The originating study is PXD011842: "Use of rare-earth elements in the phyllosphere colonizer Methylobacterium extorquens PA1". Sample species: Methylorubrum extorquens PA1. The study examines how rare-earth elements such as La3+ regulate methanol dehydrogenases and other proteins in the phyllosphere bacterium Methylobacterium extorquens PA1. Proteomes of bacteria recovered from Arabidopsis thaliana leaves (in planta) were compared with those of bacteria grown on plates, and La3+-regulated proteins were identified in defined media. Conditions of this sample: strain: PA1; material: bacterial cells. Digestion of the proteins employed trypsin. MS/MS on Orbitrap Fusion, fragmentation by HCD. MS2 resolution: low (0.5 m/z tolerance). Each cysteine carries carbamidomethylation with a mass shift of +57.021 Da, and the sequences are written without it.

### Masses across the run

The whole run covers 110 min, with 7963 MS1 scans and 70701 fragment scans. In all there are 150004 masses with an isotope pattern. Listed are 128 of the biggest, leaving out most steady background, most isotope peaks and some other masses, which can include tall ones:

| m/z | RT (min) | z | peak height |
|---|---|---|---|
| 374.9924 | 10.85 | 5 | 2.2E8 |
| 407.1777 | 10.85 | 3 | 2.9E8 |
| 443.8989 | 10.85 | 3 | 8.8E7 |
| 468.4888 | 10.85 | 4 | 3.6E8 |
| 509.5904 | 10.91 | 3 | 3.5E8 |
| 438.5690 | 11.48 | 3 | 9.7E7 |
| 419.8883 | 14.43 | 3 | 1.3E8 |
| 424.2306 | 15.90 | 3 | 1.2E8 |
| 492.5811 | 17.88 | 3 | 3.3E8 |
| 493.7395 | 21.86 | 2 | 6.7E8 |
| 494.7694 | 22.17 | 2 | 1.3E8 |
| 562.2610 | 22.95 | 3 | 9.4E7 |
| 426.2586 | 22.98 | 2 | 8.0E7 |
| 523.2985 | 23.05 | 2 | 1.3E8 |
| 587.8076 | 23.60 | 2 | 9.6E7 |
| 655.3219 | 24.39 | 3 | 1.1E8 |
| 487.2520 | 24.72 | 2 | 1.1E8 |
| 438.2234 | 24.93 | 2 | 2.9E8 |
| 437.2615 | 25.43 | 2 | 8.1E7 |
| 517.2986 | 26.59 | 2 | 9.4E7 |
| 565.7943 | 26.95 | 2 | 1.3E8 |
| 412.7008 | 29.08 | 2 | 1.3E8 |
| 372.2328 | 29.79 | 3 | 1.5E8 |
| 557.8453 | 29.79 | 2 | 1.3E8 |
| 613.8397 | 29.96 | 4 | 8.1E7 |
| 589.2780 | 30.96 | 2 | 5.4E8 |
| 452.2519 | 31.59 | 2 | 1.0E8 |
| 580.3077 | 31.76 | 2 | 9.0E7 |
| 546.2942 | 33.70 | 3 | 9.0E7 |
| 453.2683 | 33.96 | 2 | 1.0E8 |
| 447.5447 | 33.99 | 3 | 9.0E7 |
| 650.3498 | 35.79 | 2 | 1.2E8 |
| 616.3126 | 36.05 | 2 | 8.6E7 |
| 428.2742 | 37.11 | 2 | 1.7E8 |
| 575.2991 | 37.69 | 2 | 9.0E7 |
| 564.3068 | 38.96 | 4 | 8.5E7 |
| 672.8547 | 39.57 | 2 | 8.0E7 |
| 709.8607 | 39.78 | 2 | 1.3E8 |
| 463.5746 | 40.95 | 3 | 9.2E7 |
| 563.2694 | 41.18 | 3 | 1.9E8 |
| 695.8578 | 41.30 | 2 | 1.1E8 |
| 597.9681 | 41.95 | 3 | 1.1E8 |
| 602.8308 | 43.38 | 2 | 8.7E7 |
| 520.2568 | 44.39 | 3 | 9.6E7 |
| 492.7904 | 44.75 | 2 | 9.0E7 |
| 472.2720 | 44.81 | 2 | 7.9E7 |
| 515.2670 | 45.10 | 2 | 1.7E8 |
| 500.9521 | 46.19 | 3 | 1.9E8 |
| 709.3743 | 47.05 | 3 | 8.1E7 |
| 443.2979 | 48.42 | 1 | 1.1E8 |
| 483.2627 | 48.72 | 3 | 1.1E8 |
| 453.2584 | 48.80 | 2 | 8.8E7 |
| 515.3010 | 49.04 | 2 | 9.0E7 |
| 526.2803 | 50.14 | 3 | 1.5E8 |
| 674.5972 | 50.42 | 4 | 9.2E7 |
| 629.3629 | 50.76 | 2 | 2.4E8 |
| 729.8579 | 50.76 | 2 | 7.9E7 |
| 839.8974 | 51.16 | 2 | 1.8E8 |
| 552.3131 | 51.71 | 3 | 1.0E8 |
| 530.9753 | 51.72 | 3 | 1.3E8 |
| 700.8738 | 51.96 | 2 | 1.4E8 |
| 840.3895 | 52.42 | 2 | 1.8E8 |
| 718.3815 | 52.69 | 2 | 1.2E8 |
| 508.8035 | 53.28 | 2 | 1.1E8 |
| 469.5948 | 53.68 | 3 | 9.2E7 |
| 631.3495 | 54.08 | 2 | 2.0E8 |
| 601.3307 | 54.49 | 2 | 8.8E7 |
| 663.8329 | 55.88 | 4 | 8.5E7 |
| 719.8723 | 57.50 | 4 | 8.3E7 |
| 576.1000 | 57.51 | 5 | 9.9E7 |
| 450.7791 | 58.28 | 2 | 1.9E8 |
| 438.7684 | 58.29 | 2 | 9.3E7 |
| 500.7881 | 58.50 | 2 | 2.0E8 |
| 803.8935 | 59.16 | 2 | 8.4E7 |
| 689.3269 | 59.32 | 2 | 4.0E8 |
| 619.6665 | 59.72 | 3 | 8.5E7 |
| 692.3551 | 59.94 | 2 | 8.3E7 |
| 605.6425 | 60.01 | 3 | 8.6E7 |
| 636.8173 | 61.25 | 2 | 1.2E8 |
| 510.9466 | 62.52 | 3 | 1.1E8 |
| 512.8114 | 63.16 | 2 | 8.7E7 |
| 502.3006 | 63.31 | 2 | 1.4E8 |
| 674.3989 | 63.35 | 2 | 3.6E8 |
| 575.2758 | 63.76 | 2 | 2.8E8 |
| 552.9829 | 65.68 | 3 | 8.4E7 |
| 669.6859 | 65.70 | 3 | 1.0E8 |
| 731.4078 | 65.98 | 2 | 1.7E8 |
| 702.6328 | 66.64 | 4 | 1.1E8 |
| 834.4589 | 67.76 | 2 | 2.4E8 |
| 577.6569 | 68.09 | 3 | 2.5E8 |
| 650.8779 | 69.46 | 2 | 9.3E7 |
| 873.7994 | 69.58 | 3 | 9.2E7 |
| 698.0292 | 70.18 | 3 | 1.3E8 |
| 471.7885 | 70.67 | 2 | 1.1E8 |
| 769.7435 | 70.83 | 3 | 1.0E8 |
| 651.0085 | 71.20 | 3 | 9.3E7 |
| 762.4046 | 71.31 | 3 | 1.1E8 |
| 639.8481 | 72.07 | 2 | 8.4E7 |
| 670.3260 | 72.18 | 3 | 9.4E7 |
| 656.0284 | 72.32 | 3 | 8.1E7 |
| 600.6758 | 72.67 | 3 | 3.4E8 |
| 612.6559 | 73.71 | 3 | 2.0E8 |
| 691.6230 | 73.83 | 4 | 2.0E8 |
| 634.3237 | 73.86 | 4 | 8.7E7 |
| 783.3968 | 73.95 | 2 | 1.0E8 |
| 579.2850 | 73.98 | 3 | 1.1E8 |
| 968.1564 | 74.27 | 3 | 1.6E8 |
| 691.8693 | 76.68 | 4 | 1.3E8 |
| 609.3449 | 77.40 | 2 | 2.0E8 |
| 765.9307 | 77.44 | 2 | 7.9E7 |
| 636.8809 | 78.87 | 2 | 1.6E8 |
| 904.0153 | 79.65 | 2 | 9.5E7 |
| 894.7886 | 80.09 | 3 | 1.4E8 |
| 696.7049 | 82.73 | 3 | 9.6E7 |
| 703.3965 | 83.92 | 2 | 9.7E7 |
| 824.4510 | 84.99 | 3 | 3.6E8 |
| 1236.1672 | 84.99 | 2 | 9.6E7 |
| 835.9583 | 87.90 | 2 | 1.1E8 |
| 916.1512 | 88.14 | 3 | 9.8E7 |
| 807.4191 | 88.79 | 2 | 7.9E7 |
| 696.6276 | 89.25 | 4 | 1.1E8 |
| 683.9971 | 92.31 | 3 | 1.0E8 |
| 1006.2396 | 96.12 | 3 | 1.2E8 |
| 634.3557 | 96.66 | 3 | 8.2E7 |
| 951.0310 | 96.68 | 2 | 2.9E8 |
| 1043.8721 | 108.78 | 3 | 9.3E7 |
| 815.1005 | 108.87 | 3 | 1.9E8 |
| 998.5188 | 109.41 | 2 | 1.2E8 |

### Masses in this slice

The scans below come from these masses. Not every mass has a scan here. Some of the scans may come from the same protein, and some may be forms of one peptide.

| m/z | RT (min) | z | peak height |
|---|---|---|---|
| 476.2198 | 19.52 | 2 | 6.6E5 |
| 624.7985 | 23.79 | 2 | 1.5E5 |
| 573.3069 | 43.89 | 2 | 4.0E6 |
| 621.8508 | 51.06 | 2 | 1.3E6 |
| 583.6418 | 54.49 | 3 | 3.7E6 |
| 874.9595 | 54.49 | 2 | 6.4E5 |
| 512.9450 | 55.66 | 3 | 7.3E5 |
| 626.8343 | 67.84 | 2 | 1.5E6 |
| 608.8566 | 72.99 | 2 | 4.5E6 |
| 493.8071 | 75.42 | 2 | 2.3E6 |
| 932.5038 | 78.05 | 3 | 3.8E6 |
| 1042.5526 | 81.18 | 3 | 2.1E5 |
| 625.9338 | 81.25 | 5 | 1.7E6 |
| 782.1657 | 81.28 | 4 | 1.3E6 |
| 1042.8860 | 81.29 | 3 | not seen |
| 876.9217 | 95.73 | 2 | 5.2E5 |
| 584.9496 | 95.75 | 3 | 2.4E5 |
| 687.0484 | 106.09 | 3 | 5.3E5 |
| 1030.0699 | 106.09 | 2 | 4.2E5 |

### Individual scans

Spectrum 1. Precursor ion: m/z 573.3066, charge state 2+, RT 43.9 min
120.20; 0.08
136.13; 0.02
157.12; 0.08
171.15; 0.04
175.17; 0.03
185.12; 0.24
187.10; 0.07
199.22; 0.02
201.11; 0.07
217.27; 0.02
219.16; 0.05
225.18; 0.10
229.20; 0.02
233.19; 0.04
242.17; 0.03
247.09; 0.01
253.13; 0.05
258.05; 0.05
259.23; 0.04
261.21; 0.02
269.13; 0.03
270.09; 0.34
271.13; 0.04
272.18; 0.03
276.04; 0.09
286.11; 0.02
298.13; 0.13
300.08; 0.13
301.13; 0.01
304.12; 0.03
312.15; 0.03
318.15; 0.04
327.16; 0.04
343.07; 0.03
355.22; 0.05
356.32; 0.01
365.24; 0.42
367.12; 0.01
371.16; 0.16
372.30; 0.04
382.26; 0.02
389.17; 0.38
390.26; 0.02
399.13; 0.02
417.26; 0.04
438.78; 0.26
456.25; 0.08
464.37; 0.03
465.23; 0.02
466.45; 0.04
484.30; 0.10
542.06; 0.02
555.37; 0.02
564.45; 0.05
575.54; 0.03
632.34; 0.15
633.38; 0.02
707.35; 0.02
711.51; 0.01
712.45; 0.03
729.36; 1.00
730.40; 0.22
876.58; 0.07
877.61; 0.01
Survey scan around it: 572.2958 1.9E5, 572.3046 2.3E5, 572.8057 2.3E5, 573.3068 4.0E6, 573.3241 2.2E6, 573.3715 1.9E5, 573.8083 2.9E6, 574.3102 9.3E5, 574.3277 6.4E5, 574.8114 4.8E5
Fragment annotation: {"729.36": "y8", "365.24": "y8++", "270.09": "b3", "438.78": "y9++", "730.40": "y8 13C", "632.34": "y7", "157.12": "b2", "120.20": "F immonium", "876.58": "y9", "564.45": "p-H2O++", "417.26": "b4", "242.17": "a3", "175.17": "y1", "712.45": "y8-NH3", "633.38": "y7 13C", "877.61": "y9 13C"}
ID: VGLFPGGGGTQR (prob. 0.99)
Protein: enoyl-CoA hydratase (BK022_15555, A0A1S1P2N7, Methylorubrum extorquens)

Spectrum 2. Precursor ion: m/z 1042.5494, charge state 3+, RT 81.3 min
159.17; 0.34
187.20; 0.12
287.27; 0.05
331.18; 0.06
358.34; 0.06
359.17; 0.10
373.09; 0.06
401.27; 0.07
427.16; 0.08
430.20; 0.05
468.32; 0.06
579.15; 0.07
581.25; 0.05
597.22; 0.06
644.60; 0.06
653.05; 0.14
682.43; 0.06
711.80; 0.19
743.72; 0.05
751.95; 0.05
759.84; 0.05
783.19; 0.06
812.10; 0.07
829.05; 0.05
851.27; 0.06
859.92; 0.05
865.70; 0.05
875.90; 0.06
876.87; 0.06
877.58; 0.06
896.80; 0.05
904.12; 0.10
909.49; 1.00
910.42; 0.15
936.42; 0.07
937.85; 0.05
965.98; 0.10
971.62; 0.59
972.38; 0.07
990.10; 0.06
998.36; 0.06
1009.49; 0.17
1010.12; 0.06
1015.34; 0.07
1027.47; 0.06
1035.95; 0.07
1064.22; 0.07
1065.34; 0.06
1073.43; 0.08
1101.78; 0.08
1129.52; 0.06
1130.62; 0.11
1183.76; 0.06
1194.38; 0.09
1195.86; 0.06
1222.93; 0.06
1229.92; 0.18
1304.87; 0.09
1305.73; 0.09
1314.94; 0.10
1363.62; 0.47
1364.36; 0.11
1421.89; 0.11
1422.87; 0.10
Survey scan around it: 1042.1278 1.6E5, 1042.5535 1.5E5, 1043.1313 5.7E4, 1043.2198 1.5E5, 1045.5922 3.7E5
Fragment annotation: {"909.49": "y24+++", "971.62": "y25+++", "1363.62": "y24++", "159.17": "W immonium", "711.80": "y12++", "1229.92": "y21++", "1009.49": "y17++", "187.20": "a2", "1421.89": "y12", "965.98": "b17++", "1314.94": "y23++", "1422.87": "y12 13C", "1305.73": "y23-H2O++", "1194.38": "y20++", "1073.43": "y18++", "401.27": "b3", "1129.52": "y19++", "373.09": "a3", "1222.93": "b22++", "682.43": "y5"}
ID: TLWPGLAEIQPNRLDPEGIDIDELKHR (prob. 0.90)
Protein: enoyl-CoA hydratase (BK022_15555, A0A1S1P2N7, Methylorubrum extorquens)

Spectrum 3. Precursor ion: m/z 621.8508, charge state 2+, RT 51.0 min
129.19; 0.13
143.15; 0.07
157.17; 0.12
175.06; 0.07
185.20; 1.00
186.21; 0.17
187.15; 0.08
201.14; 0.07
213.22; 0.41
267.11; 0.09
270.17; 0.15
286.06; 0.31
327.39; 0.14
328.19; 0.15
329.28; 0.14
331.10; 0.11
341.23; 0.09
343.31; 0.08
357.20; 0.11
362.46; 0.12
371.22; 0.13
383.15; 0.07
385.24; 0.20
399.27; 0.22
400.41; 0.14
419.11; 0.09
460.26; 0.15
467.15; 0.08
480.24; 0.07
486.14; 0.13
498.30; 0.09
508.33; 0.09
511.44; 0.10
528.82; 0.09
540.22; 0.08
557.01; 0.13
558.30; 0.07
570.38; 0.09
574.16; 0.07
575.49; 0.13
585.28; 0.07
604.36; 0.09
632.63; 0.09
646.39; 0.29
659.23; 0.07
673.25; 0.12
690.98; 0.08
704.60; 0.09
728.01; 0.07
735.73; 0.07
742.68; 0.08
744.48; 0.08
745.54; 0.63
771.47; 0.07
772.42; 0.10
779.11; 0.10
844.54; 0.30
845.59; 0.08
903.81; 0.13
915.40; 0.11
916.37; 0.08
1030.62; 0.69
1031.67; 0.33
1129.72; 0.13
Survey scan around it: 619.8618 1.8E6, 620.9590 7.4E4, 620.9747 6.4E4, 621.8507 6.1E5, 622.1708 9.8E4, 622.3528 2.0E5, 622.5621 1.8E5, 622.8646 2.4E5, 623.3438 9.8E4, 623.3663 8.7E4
Fragment annotation: {"185.20": "a2", "1030.62": "y10", "745.54": "y7", "213.22": "b2", "1031.67": "y10 13C", "844.54": "y8", "646.39": "y6", "399.27": "b4", "460.26": "y4", "328.19": "b3", "129.19": "y1-H2O", "575.49": "y5", "371.22": "a4", "1129.72": "y11", "498.30": "b5", "845.59": "y8 13C", "558.30": "y5-NH3", "480.24": "b5-H2O"}
ID: IVDAVVADEAIK (prob. 0.99)
Protein: enoyl-CoA hydratase (BK022_15555, A0A1S1P2N7, Methylorubrum extorquens)

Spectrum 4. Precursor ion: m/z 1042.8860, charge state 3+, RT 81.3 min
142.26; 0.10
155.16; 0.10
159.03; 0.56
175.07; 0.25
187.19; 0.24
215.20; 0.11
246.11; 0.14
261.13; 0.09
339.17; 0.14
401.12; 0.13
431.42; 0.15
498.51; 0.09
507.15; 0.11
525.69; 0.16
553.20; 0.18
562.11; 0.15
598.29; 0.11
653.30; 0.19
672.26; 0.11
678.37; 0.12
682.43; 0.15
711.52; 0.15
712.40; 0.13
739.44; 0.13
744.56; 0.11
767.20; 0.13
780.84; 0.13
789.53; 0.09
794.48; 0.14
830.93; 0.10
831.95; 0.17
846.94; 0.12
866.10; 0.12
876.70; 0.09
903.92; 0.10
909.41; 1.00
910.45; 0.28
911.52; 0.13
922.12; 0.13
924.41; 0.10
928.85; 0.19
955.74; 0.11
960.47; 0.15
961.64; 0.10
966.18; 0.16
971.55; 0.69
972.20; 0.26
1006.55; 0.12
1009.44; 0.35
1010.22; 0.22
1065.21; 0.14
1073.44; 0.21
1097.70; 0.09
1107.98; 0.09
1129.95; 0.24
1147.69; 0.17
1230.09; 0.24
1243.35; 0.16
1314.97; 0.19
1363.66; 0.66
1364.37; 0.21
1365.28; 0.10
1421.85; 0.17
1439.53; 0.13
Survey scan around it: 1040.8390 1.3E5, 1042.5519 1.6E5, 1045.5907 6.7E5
Fragment annotation: {"909.41": "y24+++", "971.55": "y25+++", "1363.66": "y24++", "159.03": "W immonium", "1009.44": "y17++", "175.07": "y1", "187.19": "a2", "1230.09": "y21++", "1129.95": "y19++", "1073.44": "y18++", "1314.97": "y23++", "553.20": "y4", "1421.85": "y12", "966.18": "b17++", "711.52": "y12++ or a7", "682.43": "y5", "960.47": "y16++", "739.44": "b7", "401.12": "b3", "598.29": "y10++", "215.20": "b2", "903.92": "y15++"}
ID: TLWPGLAEIQPNRLDPEGIDIDELKHR with an M+1 precursor (prob. 0.75); else TLWPGLAEIQPN(deam)RLDPEGIDIDELKHR (prob. 0.20)
The extra dalton could be deamidation or an isotope peak.
Protein: enoyl-CoA hydratase (BK022_15555, A0A1S1P2N7, Methylorubrum extorquens)

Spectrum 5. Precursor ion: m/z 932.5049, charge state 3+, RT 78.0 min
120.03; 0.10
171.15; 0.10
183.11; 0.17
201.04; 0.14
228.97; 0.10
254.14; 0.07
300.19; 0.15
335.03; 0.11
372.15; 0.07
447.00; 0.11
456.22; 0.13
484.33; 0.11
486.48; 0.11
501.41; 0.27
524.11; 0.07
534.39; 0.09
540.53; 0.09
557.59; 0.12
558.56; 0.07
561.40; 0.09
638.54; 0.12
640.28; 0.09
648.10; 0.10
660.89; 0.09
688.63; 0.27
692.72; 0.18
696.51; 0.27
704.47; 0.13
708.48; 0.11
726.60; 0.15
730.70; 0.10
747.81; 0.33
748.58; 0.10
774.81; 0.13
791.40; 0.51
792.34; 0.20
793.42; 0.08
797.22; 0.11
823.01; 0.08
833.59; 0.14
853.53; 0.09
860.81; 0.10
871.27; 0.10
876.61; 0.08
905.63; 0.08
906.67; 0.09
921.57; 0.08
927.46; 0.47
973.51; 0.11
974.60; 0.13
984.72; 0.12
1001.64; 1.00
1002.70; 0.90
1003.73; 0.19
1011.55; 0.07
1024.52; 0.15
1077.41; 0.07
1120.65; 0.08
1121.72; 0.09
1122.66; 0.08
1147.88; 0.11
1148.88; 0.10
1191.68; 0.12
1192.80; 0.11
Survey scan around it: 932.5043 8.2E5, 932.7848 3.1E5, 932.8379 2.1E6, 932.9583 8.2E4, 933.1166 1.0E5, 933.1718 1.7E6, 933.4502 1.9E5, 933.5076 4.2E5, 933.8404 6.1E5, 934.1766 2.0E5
Fragment annotation: {"1001.64": "y10", "791.40": "y8", "747.81": "b15++", "501.41": "y10++", "792.34": "y8 13C", "300.19": "b3", "704.47": "y7", "1191.68": "b12", "484.33": "b5", "973.51": "b10", "1192.80": "b12 13C", "120.03": "F immonium", "534.39": "y5", "1120.65": "b11"}
ID: VEAALPAHAIFASNTSTLPISGLAQTSK (prob. 0.99)
Protein: enoyl-CoA hydratase (BK022_15555, A0A1S1P2N7, Methylorubrum extorquens)

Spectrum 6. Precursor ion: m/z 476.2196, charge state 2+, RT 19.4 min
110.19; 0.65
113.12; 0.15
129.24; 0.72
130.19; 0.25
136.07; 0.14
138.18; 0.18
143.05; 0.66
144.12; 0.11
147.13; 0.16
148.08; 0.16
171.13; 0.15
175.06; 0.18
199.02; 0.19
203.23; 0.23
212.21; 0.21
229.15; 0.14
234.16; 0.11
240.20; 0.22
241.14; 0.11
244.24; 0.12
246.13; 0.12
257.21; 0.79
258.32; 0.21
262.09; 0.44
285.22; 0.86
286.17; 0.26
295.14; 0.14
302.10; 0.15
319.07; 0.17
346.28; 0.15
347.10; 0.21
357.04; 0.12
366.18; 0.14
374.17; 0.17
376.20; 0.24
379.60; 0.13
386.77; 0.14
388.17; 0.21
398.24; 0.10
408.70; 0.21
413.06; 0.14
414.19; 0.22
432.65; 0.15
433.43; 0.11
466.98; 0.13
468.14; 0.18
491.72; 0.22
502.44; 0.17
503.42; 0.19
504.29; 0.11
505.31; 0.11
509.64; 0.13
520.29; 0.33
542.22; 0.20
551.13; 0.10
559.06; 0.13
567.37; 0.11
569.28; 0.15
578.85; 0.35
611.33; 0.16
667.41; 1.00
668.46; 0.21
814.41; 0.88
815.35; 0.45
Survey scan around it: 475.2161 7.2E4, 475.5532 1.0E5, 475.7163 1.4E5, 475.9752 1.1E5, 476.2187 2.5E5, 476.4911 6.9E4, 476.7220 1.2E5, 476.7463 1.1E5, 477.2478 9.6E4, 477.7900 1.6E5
Fragment annotation: {"667.41": "y5", "814.41": "y6", "285.22": "b2", "257.21": "a2", "815.35": "y6 13C", "262.09": "y2", "520.29": "y4", "414.19": "b3-H2O", "668.46": "y5 13C", "175.06": "y1", "374.17": "y3-NH3"}
ID: HFFEESR (prob. 0.98)
Protein: enoyl-CoA hydratase (BK022_15555, A0A1S1P2N7, Methylorubrum extorquens)

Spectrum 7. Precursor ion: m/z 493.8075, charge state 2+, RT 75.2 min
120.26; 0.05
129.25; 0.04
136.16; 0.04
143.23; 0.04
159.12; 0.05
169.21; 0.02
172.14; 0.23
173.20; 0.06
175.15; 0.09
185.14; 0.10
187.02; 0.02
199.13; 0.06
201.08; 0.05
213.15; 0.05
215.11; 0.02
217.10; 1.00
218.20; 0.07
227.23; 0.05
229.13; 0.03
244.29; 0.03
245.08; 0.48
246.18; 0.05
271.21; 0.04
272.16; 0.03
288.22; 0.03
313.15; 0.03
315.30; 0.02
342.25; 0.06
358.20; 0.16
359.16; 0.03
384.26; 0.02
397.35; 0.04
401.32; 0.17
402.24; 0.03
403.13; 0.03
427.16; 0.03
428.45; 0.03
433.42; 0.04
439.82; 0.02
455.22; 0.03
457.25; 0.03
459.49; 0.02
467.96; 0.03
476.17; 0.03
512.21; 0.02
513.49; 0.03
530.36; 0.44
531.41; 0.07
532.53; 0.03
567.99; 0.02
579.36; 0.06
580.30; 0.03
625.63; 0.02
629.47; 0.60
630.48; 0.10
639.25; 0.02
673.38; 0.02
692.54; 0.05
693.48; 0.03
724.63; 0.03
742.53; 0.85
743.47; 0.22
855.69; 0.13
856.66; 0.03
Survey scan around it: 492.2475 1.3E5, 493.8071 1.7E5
Fragment annotation: {"217.10": "a2", "742.53": "y6", "629.47": "y5", "245.08": "b2", "530.36": "y4", "743.47": "y6 13C", "401.32": "y3", "358.20": "b3", "855.69": "y7", "630.48": "y5 13C", "175.15": "y1", "531.41": "y4 13C", "227.23": "b2-H2O", "271.21": "y2-NH3", "856.66": "y7 13C", "359.16": "b3 13C", "457.25": "b4", "402.24": "y3 13C", "288.22": "y2", "384.26": "y3-NH3"}
ID: MLLVEIIR (prob. 0.99)
Protein: enoyl-CoA hydratase (BK022_15555, A0A1S1P2N7, Methylorubrum extorquens)

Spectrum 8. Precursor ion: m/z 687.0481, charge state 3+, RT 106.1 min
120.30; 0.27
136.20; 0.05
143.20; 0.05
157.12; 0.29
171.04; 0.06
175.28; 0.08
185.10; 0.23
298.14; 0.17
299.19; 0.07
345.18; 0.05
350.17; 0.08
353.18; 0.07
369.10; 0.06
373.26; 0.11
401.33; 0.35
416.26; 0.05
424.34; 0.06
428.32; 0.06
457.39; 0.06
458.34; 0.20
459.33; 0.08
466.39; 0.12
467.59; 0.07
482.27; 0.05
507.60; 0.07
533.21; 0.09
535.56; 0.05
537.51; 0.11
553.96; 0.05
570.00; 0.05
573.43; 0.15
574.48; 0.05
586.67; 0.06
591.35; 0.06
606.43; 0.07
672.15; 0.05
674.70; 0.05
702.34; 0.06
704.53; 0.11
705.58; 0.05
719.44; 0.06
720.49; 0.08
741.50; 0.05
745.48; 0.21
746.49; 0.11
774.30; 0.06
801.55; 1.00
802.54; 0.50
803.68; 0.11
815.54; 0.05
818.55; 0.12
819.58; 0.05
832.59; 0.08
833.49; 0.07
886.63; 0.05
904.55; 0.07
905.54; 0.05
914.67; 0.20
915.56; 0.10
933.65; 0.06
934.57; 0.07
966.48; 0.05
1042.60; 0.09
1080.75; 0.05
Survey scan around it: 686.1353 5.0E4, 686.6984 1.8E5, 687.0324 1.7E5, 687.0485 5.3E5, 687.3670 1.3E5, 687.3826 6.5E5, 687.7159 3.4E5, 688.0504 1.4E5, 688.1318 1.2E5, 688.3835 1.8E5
Fragment annotation: {"801.55": "y7", "401.33": "y7++", "157.12": "y1-H2O or a2", "185.10": "b2", "458.34": "y4", "914.67": "y8", "298.14": "b3", "573.43": "y5", "537.51": "b6-H2O", "704.53": "y6", "915.56": "y8 13C", "1042.60": "y9", "459.33": "y4 13C", "175.28": "y1", "904.55": "b9", "345.18": "y3", "705.58": "y6 13C", "905.54": "b9 13C", "136.20": "Y immonium", "574.48": "y5 13C"}
ID: AILASVYEGLQLPMDLGLR (prob. 0.99)
Protein: enoyl-CoA hydratase (BK022_15555, A0A1S1P2N7, Methylorubrum extorquens)

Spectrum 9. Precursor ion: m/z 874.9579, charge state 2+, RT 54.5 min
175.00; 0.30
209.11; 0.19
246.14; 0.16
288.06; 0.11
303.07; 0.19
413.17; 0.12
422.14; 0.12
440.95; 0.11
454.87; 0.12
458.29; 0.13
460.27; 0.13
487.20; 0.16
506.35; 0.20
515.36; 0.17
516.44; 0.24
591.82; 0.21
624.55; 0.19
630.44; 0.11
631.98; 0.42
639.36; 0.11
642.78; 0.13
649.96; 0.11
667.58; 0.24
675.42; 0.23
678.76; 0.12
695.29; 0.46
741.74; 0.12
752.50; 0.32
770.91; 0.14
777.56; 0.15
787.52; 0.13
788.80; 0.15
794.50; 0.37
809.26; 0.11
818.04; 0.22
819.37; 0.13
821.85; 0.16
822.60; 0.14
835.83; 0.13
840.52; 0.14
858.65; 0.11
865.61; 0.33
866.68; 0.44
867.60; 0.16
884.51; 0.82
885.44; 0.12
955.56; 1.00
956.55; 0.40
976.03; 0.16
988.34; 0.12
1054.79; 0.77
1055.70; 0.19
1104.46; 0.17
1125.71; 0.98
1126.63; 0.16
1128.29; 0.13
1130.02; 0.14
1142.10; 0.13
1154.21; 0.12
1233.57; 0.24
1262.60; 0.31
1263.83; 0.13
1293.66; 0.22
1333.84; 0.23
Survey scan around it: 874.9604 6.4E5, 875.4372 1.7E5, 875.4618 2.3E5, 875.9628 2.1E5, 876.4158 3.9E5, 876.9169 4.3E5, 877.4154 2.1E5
Fragment annotation: {"955.56": "y9", "1125.71": "y11", "884.51": "y8", "1054.79": "y10", "695.29": "b7", "631.98": "y12++", "956.55": "y9 13C", "794.50": "b8", "865.61": "b9", "752.50": "y15++", "1262.60": "y12", "175.00": "y1", "667.58": "y13++ or a7", "516.44": "y4", "1233.57": "b13", "1333.84": "y13", "818.04": "y16++", "303.07": "b3", "624.55": "b6", "1055.70": "y10 13C", "1104.46": "b12", "487.20": "b5", "1126.63": "y11 13C", "246.14": "b2", "777.56": "b8-NH3", "787.52": "y7", "885.44": "y8 13C"}
ID: NMGLAHAVAPAAEIVER (prob. 0.99)
Protein: enoyl-CoA hydratase (BK022_15555, A0A1S1P2N7, Methylorubrum extorquens)

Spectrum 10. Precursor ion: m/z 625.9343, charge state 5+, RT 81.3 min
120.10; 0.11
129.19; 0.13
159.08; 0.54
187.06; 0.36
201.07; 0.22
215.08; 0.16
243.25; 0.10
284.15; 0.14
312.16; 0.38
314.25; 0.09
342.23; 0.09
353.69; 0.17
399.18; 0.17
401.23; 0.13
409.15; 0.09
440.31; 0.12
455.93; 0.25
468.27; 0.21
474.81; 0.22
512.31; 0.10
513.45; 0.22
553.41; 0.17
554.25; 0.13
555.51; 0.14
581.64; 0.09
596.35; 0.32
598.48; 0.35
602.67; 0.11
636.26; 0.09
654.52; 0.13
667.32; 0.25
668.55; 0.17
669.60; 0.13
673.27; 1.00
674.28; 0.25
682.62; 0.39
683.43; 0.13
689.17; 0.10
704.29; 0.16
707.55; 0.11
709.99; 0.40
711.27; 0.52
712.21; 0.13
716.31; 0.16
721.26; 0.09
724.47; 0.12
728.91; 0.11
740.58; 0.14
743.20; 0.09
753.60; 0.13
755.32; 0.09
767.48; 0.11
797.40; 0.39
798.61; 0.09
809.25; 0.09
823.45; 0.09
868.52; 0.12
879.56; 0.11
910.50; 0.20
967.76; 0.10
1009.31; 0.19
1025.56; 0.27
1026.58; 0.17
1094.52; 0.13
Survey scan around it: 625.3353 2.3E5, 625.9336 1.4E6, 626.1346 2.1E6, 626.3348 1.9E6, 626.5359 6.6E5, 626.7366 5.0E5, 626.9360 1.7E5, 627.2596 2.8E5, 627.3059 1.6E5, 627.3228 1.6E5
Fragment annotation: {"673.27": "y17+++", "159.08": "W immonium", "682.62": "y5", "797.40": "y6", "312.16": "y2", "187.06": "a2", "598.48": "y10++", "1025.56": "y8", "455.93": "y7++", "513.45": "y8++", "910.50": "y7", "1026.58": "y8 13C", "553.41": "y4", "215.08": "b2", "401.23": "b3", "683.43": "y5 13C", "440.31": "y3", "868.52": "b8"}
ID: TLWPGLAEIQPNRLDPEGIDIDELKHR (prob. 0.99)
Protein: enoyl-CoA hydratase (BK022_15555, A0A1S1P2N7, Methylorubrum extorquens)

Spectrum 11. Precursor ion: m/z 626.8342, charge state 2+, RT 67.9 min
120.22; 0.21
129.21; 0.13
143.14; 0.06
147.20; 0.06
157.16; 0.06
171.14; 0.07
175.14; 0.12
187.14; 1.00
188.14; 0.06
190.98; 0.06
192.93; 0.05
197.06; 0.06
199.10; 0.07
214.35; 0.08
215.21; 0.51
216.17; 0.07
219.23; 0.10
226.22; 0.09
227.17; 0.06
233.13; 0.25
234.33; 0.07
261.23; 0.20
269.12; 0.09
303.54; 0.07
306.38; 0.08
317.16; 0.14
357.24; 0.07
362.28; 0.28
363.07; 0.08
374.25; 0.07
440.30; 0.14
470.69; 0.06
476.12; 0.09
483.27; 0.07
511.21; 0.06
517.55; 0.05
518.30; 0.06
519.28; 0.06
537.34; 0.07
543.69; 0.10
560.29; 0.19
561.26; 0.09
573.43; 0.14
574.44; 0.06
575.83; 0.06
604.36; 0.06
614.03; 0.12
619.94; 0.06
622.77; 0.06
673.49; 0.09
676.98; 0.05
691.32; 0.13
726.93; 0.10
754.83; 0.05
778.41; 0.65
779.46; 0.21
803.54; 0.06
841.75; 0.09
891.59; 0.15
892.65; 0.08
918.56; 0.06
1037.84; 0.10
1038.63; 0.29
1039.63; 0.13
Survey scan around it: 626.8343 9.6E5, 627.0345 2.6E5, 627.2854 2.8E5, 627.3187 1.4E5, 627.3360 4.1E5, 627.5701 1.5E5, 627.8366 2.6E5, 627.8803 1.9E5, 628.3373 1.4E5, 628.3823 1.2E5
Fragment annotation: {"187.14": "a2", "778.41": "y7", "215.21": "b2", "1038.63": "y9", "362.28": "b3", "120.22": "F immonium", "779.46": "y7 13C", "261.23": "y2", "560.29": "y5", "891.59": "y8", "691.32": "y6", "1039.63": "y9 13C", "129.21": "y1-H2O", "673.49": "y6-H2O", "892.65": "y8 13C", "374.25": "y3", "357.24": "y3-NH3", "147.20": "y1"}
ID: TLFISMGEINK (prob. 0.99)
Protein: enoyl-CoA hydratase (BK022_15555, A0A1S1P2N7, Methylorubrum extorquens)

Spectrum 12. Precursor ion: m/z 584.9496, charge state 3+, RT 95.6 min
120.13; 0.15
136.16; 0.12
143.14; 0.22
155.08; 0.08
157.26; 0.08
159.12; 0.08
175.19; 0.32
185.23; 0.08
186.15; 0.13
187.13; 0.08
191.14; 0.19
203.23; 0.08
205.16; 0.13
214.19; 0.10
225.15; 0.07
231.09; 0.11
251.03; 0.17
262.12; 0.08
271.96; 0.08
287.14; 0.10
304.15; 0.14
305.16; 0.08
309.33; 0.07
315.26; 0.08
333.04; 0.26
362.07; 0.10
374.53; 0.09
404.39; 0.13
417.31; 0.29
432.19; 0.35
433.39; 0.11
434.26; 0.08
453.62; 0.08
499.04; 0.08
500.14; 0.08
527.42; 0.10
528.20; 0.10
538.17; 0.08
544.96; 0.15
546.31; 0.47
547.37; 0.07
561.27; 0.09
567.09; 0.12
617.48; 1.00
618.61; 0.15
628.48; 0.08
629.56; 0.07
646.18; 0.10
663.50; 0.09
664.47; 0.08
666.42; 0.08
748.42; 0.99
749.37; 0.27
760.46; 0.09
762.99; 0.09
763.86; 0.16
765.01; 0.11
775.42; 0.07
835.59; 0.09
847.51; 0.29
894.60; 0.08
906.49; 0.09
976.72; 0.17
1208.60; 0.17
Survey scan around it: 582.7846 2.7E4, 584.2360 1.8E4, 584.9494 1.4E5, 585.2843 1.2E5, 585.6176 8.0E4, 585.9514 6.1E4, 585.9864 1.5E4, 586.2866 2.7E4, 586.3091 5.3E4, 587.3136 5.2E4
Fragment annotation: {"617.48": "y5", "748.42": "y6", "546.31": "y4", "432.19": "b4", "175.19": "y1", "847.51": "y7", "417.31": "y3", "749.37": "y6 13C", "333.04": "b3", "191.14": "a2", "1208.60": "y10", "618.61": "y5 13C", "304.15": "y2", "287.14": "y2-NH3", "906.49": "b8", "453.62": "b8++", "628.48": "b6-H2O", "547.37": "y4 13C", "309.33": "y5++"}
ID: SMNVITMEVMAELER (prob. 0.99)
Protein: enoyl-CoA hydratase (BK022_15555, A0A1S1P2N7, Methylorubrum extorquens)

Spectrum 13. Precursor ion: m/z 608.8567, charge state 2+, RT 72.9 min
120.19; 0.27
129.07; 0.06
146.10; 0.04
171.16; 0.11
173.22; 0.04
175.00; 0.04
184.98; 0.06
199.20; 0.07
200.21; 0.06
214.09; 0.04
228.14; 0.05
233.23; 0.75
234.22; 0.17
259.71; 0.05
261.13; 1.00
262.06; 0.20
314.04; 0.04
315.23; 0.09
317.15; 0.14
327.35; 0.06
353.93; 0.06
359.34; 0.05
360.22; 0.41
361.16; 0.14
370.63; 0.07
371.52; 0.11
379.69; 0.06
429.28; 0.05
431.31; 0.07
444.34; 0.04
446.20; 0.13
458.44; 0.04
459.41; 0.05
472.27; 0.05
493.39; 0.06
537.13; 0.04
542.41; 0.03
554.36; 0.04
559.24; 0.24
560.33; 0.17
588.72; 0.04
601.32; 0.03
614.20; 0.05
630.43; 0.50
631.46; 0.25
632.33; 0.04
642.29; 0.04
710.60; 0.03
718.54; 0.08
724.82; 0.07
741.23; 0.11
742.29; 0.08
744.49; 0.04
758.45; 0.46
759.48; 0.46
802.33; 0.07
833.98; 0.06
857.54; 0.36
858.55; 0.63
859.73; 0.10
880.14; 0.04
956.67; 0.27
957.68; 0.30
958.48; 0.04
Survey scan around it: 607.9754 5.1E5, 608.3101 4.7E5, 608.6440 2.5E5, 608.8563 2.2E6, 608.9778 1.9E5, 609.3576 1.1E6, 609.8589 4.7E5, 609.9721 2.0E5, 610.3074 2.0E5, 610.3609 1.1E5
Fragment annotation: {"261.13": "b2", "233.23": "a2", "630.43": "y6", "758.45": "y7", "360.22": "b3", "857.54": "y8", "956.67": "y9", "631.46": "y6 13C", "559.24": "y5", "361.16": "b3 13C", "317.15": "y3", "446.20": "y4", "431.31": "a4", "379.69": "y7++", "459.41": "b4", "228.14": "y2-H2O", "175.00": "y1"}
ID: FLVVQALEAAR (prob. 0.99)
Protein: enoyl-CoA hydratase (BK022_15555, A0A1S1P2N7, Methylorubrum extorquens)

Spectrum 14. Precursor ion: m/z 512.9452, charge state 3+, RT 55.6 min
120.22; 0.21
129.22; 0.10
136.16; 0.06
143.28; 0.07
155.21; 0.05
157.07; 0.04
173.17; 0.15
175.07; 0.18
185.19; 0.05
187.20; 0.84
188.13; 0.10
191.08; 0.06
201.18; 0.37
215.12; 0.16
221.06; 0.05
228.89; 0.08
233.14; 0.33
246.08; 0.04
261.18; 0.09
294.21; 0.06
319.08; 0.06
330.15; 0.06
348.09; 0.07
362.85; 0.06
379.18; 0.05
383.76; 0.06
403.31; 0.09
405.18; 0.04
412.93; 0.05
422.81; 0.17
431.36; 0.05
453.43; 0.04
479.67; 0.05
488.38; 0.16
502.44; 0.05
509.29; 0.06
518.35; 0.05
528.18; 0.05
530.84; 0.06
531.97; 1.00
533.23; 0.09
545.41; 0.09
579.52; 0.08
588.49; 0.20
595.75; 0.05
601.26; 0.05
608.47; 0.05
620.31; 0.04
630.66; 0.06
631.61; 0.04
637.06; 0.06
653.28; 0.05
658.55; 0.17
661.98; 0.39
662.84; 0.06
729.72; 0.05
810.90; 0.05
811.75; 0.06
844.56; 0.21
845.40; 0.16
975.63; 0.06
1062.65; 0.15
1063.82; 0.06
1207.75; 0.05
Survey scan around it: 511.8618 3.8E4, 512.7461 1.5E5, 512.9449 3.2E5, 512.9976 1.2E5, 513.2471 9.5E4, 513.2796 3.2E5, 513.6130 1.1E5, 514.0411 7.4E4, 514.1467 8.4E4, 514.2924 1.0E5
Compared with scan 11, the neutral mass is about 284.16 Da heavier. Recurring here: scan 11's b2. Shifted by that mass: scan 11's y1 to 431.36 (y4 here), y2 to 545.41 (y5 here), y3 to 658.55 (y6 here), y5 to 844.56 (y8 here), y6 to 975.63 (y9 here).
Fragment annotation: {"531.97": "y10++", "187.20": "a2", "661.98": "y12++", "120.22": "F immonium", "844.56": "y8", "588.49": "y11++", "175.07": "y1", "658.55": "y6", "422.81": "y8++", "215.12": "b2", "488.38": "y9++", "1062.65": "y10", "545.41": "y5", "1063.82": "y10 13C", "975.63": "y9", "431.36": "y4"}
ID: TLFISMGEINKGAR (prob. 0.99)
Protein: enoyl-CoA hydratase (BK022_15555, A0A1S1P2N7, Methylorubrum extorquens)

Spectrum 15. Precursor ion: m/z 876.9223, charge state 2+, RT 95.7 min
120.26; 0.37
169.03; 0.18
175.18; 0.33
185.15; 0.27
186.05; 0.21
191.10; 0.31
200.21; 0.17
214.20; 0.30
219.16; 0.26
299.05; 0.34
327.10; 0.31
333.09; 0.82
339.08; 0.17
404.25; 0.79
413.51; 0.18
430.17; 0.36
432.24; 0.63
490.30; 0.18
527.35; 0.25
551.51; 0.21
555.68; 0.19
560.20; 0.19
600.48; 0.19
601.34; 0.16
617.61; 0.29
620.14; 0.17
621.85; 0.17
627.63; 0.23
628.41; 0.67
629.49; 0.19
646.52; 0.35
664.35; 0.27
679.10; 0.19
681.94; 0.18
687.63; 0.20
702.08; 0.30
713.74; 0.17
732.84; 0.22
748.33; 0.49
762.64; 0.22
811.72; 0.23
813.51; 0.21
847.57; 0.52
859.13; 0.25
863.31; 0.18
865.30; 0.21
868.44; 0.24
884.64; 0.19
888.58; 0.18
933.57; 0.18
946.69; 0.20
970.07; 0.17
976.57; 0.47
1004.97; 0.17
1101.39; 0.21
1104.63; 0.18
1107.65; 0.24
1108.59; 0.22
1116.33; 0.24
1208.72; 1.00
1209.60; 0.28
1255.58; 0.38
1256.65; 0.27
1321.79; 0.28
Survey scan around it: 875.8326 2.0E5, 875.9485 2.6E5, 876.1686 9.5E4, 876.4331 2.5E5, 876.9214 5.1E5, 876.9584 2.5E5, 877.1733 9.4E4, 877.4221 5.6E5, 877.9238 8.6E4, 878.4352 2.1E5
The same neutral mass as scan 12, in a different charge state and at about the same time. Shared peaks include that scan's b3, b4, y1, y6, y7 and y10.
Fragment annotation: {"1208.72": "y10", "333.09": "b3", "404.25": "a4", "628.41": "b6-H2O", "432.24": "b4", "847.57": "y7", "748.33": "y6", "976.57": "y8", "646.52": "b6", "175.18": "y1", "191.10": "a2", "1209.60": "y10 13C", "1321.79": "y11", "219.16": "b2", "527.35": "b5-H2O", "1107.65": "y9", "629.49": "b6-H2O 13C", "600.48": "y5-NH3", "888.58": "b8-H2O"}
ID: SMNVITMEVMAELER (prob. 0.99)
Protein: enoyl-CoA hydratase (BK022_15555, A0A1S1P2N7, Methylorubrum extorquens)

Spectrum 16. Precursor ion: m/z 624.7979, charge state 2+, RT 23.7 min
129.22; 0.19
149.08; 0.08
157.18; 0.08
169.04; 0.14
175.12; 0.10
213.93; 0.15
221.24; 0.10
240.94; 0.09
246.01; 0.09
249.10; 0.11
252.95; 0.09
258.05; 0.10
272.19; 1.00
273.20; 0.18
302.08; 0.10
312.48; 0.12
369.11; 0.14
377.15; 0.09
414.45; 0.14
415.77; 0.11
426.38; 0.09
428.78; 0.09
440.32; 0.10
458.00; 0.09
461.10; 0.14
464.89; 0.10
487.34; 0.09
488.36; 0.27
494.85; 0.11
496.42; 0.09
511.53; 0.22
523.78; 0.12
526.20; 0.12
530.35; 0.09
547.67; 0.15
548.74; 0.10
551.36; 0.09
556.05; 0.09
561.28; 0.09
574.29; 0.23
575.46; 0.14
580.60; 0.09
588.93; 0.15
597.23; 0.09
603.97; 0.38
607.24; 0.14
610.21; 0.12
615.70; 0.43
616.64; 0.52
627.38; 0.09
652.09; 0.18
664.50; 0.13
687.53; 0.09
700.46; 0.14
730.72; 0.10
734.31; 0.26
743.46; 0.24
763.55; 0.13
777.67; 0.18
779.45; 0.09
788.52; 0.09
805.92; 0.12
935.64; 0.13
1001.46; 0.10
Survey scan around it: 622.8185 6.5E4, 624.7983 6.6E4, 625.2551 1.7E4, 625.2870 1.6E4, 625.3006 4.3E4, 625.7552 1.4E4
Fragment annotation: {"272.19": "y2", "616.64": "p-NH3++", "615.70": "p-H2O++", "488.36": "y4", "743.46": "y7", "249.10": "b2", "175.12": "y1", "221.24": "a2", "377.15": "b3", "157.18": "y1-H2O"}
ID: TM(ox)QEGVVTDPR (prob. 0.98)
Protein: enoyl-CoA hydratase (BK022_15555, A0A1S1P2N7, Methylorubrum extorquens)

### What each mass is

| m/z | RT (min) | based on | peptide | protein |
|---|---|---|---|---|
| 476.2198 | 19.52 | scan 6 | HFFEESR | enoyl-CoA hydratase (A0A1S1P2N7) |
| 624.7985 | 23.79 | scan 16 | TM(ox)QEGVVTDPR | enoyl-CoA hydratase (A0A1S1P2N7) |
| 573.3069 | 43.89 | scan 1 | VGLFPGGGGTQR | enoyl-CoA hydratase (A0A1S1P2N7) |
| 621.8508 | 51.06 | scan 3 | IVDAVVADEAIK | enoyl-CoA hydratase (A0A1S1P2N7) |
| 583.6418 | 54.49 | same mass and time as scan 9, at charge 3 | NMGLAHAVAPAAEIVER | enoyl-CoA hydratase (A0A1S1P2N7) |
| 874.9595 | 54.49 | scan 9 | NMGLAHAVAPAAEIVER | enoyl-CoA hydratase (A0A1S1P2N7) |
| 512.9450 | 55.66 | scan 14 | TLFISMGEINKGAR | enoyl-CoA hydratase (A0A1S1P2N7) |
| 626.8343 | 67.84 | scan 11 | TLFISMGEINK | enoyl-CoA hydratase (A0A1S1P2N7) |
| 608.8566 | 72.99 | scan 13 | FLVVQALEAAR | enoyl-CoA hydratase (A0A1S1P2N7) |
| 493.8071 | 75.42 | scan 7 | MLLVEIIR | enoyl-CoA hydratase (A0A1S1P2N7) |
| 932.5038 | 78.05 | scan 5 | VEAALPAHAIFASNTSTLPISGLAQTSK | enoyl-CoA hydratase (A0A1S1P2N7) |
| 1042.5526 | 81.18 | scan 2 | TLWPGLAEIQPNRLDPEGIDIDELKHR | enoyl-CoA hydratase (A0A1S1P2N7) |
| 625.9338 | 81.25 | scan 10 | TLWPGLAEIQPNRLDPEGIDIDELKHR | enoyl-CoA hydratase (A0A1S1P2N7) |
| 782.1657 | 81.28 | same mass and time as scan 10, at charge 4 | TLWPGLAEIQPNRLDPEGIDIDELKHR | enoyl-CoA hydratase (A0A1S1P2N7) |
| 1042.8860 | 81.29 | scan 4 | TLWPGLAEIQPNRLDPEGIDIDELKHR with an M+1 precursor (uncertain) | enoyl-CoA hydratase (A0A1S1P2N7) |
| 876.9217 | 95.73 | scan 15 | SMNVITMEVMAELER | enoyl-CoA hydratase (A0A1S1P2N7) |
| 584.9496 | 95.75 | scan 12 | SMNVITMEVMAELER | enoyl-CoA hydratase (A0A1S1P2N7) |
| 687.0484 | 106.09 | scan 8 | AILASVYEGLQLPMDLGLR | enoyl-CoA hydratase (A0A1S1P2N7) |
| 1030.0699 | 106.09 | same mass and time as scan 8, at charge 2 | AILASVYEGLQLPMDLGLR | enoyl-CoA hydratase (A0A1S1P2N7) |

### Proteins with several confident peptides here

- Scans 1, 2, 3, 4, 5, 6, 7, 8, 9, 10, 11, 12, 13, 14, 15 and 16: 13 peptides of enoyl-CoA hydratase (BK022_15555, A0A1S1P2N7, Methylorubrum extorquens). These scans cover residues 27-53, 95-101, 156-167, 194-210, 266-284, 305-318, 429-456, 473-480 and 615-663 of its 733 residues.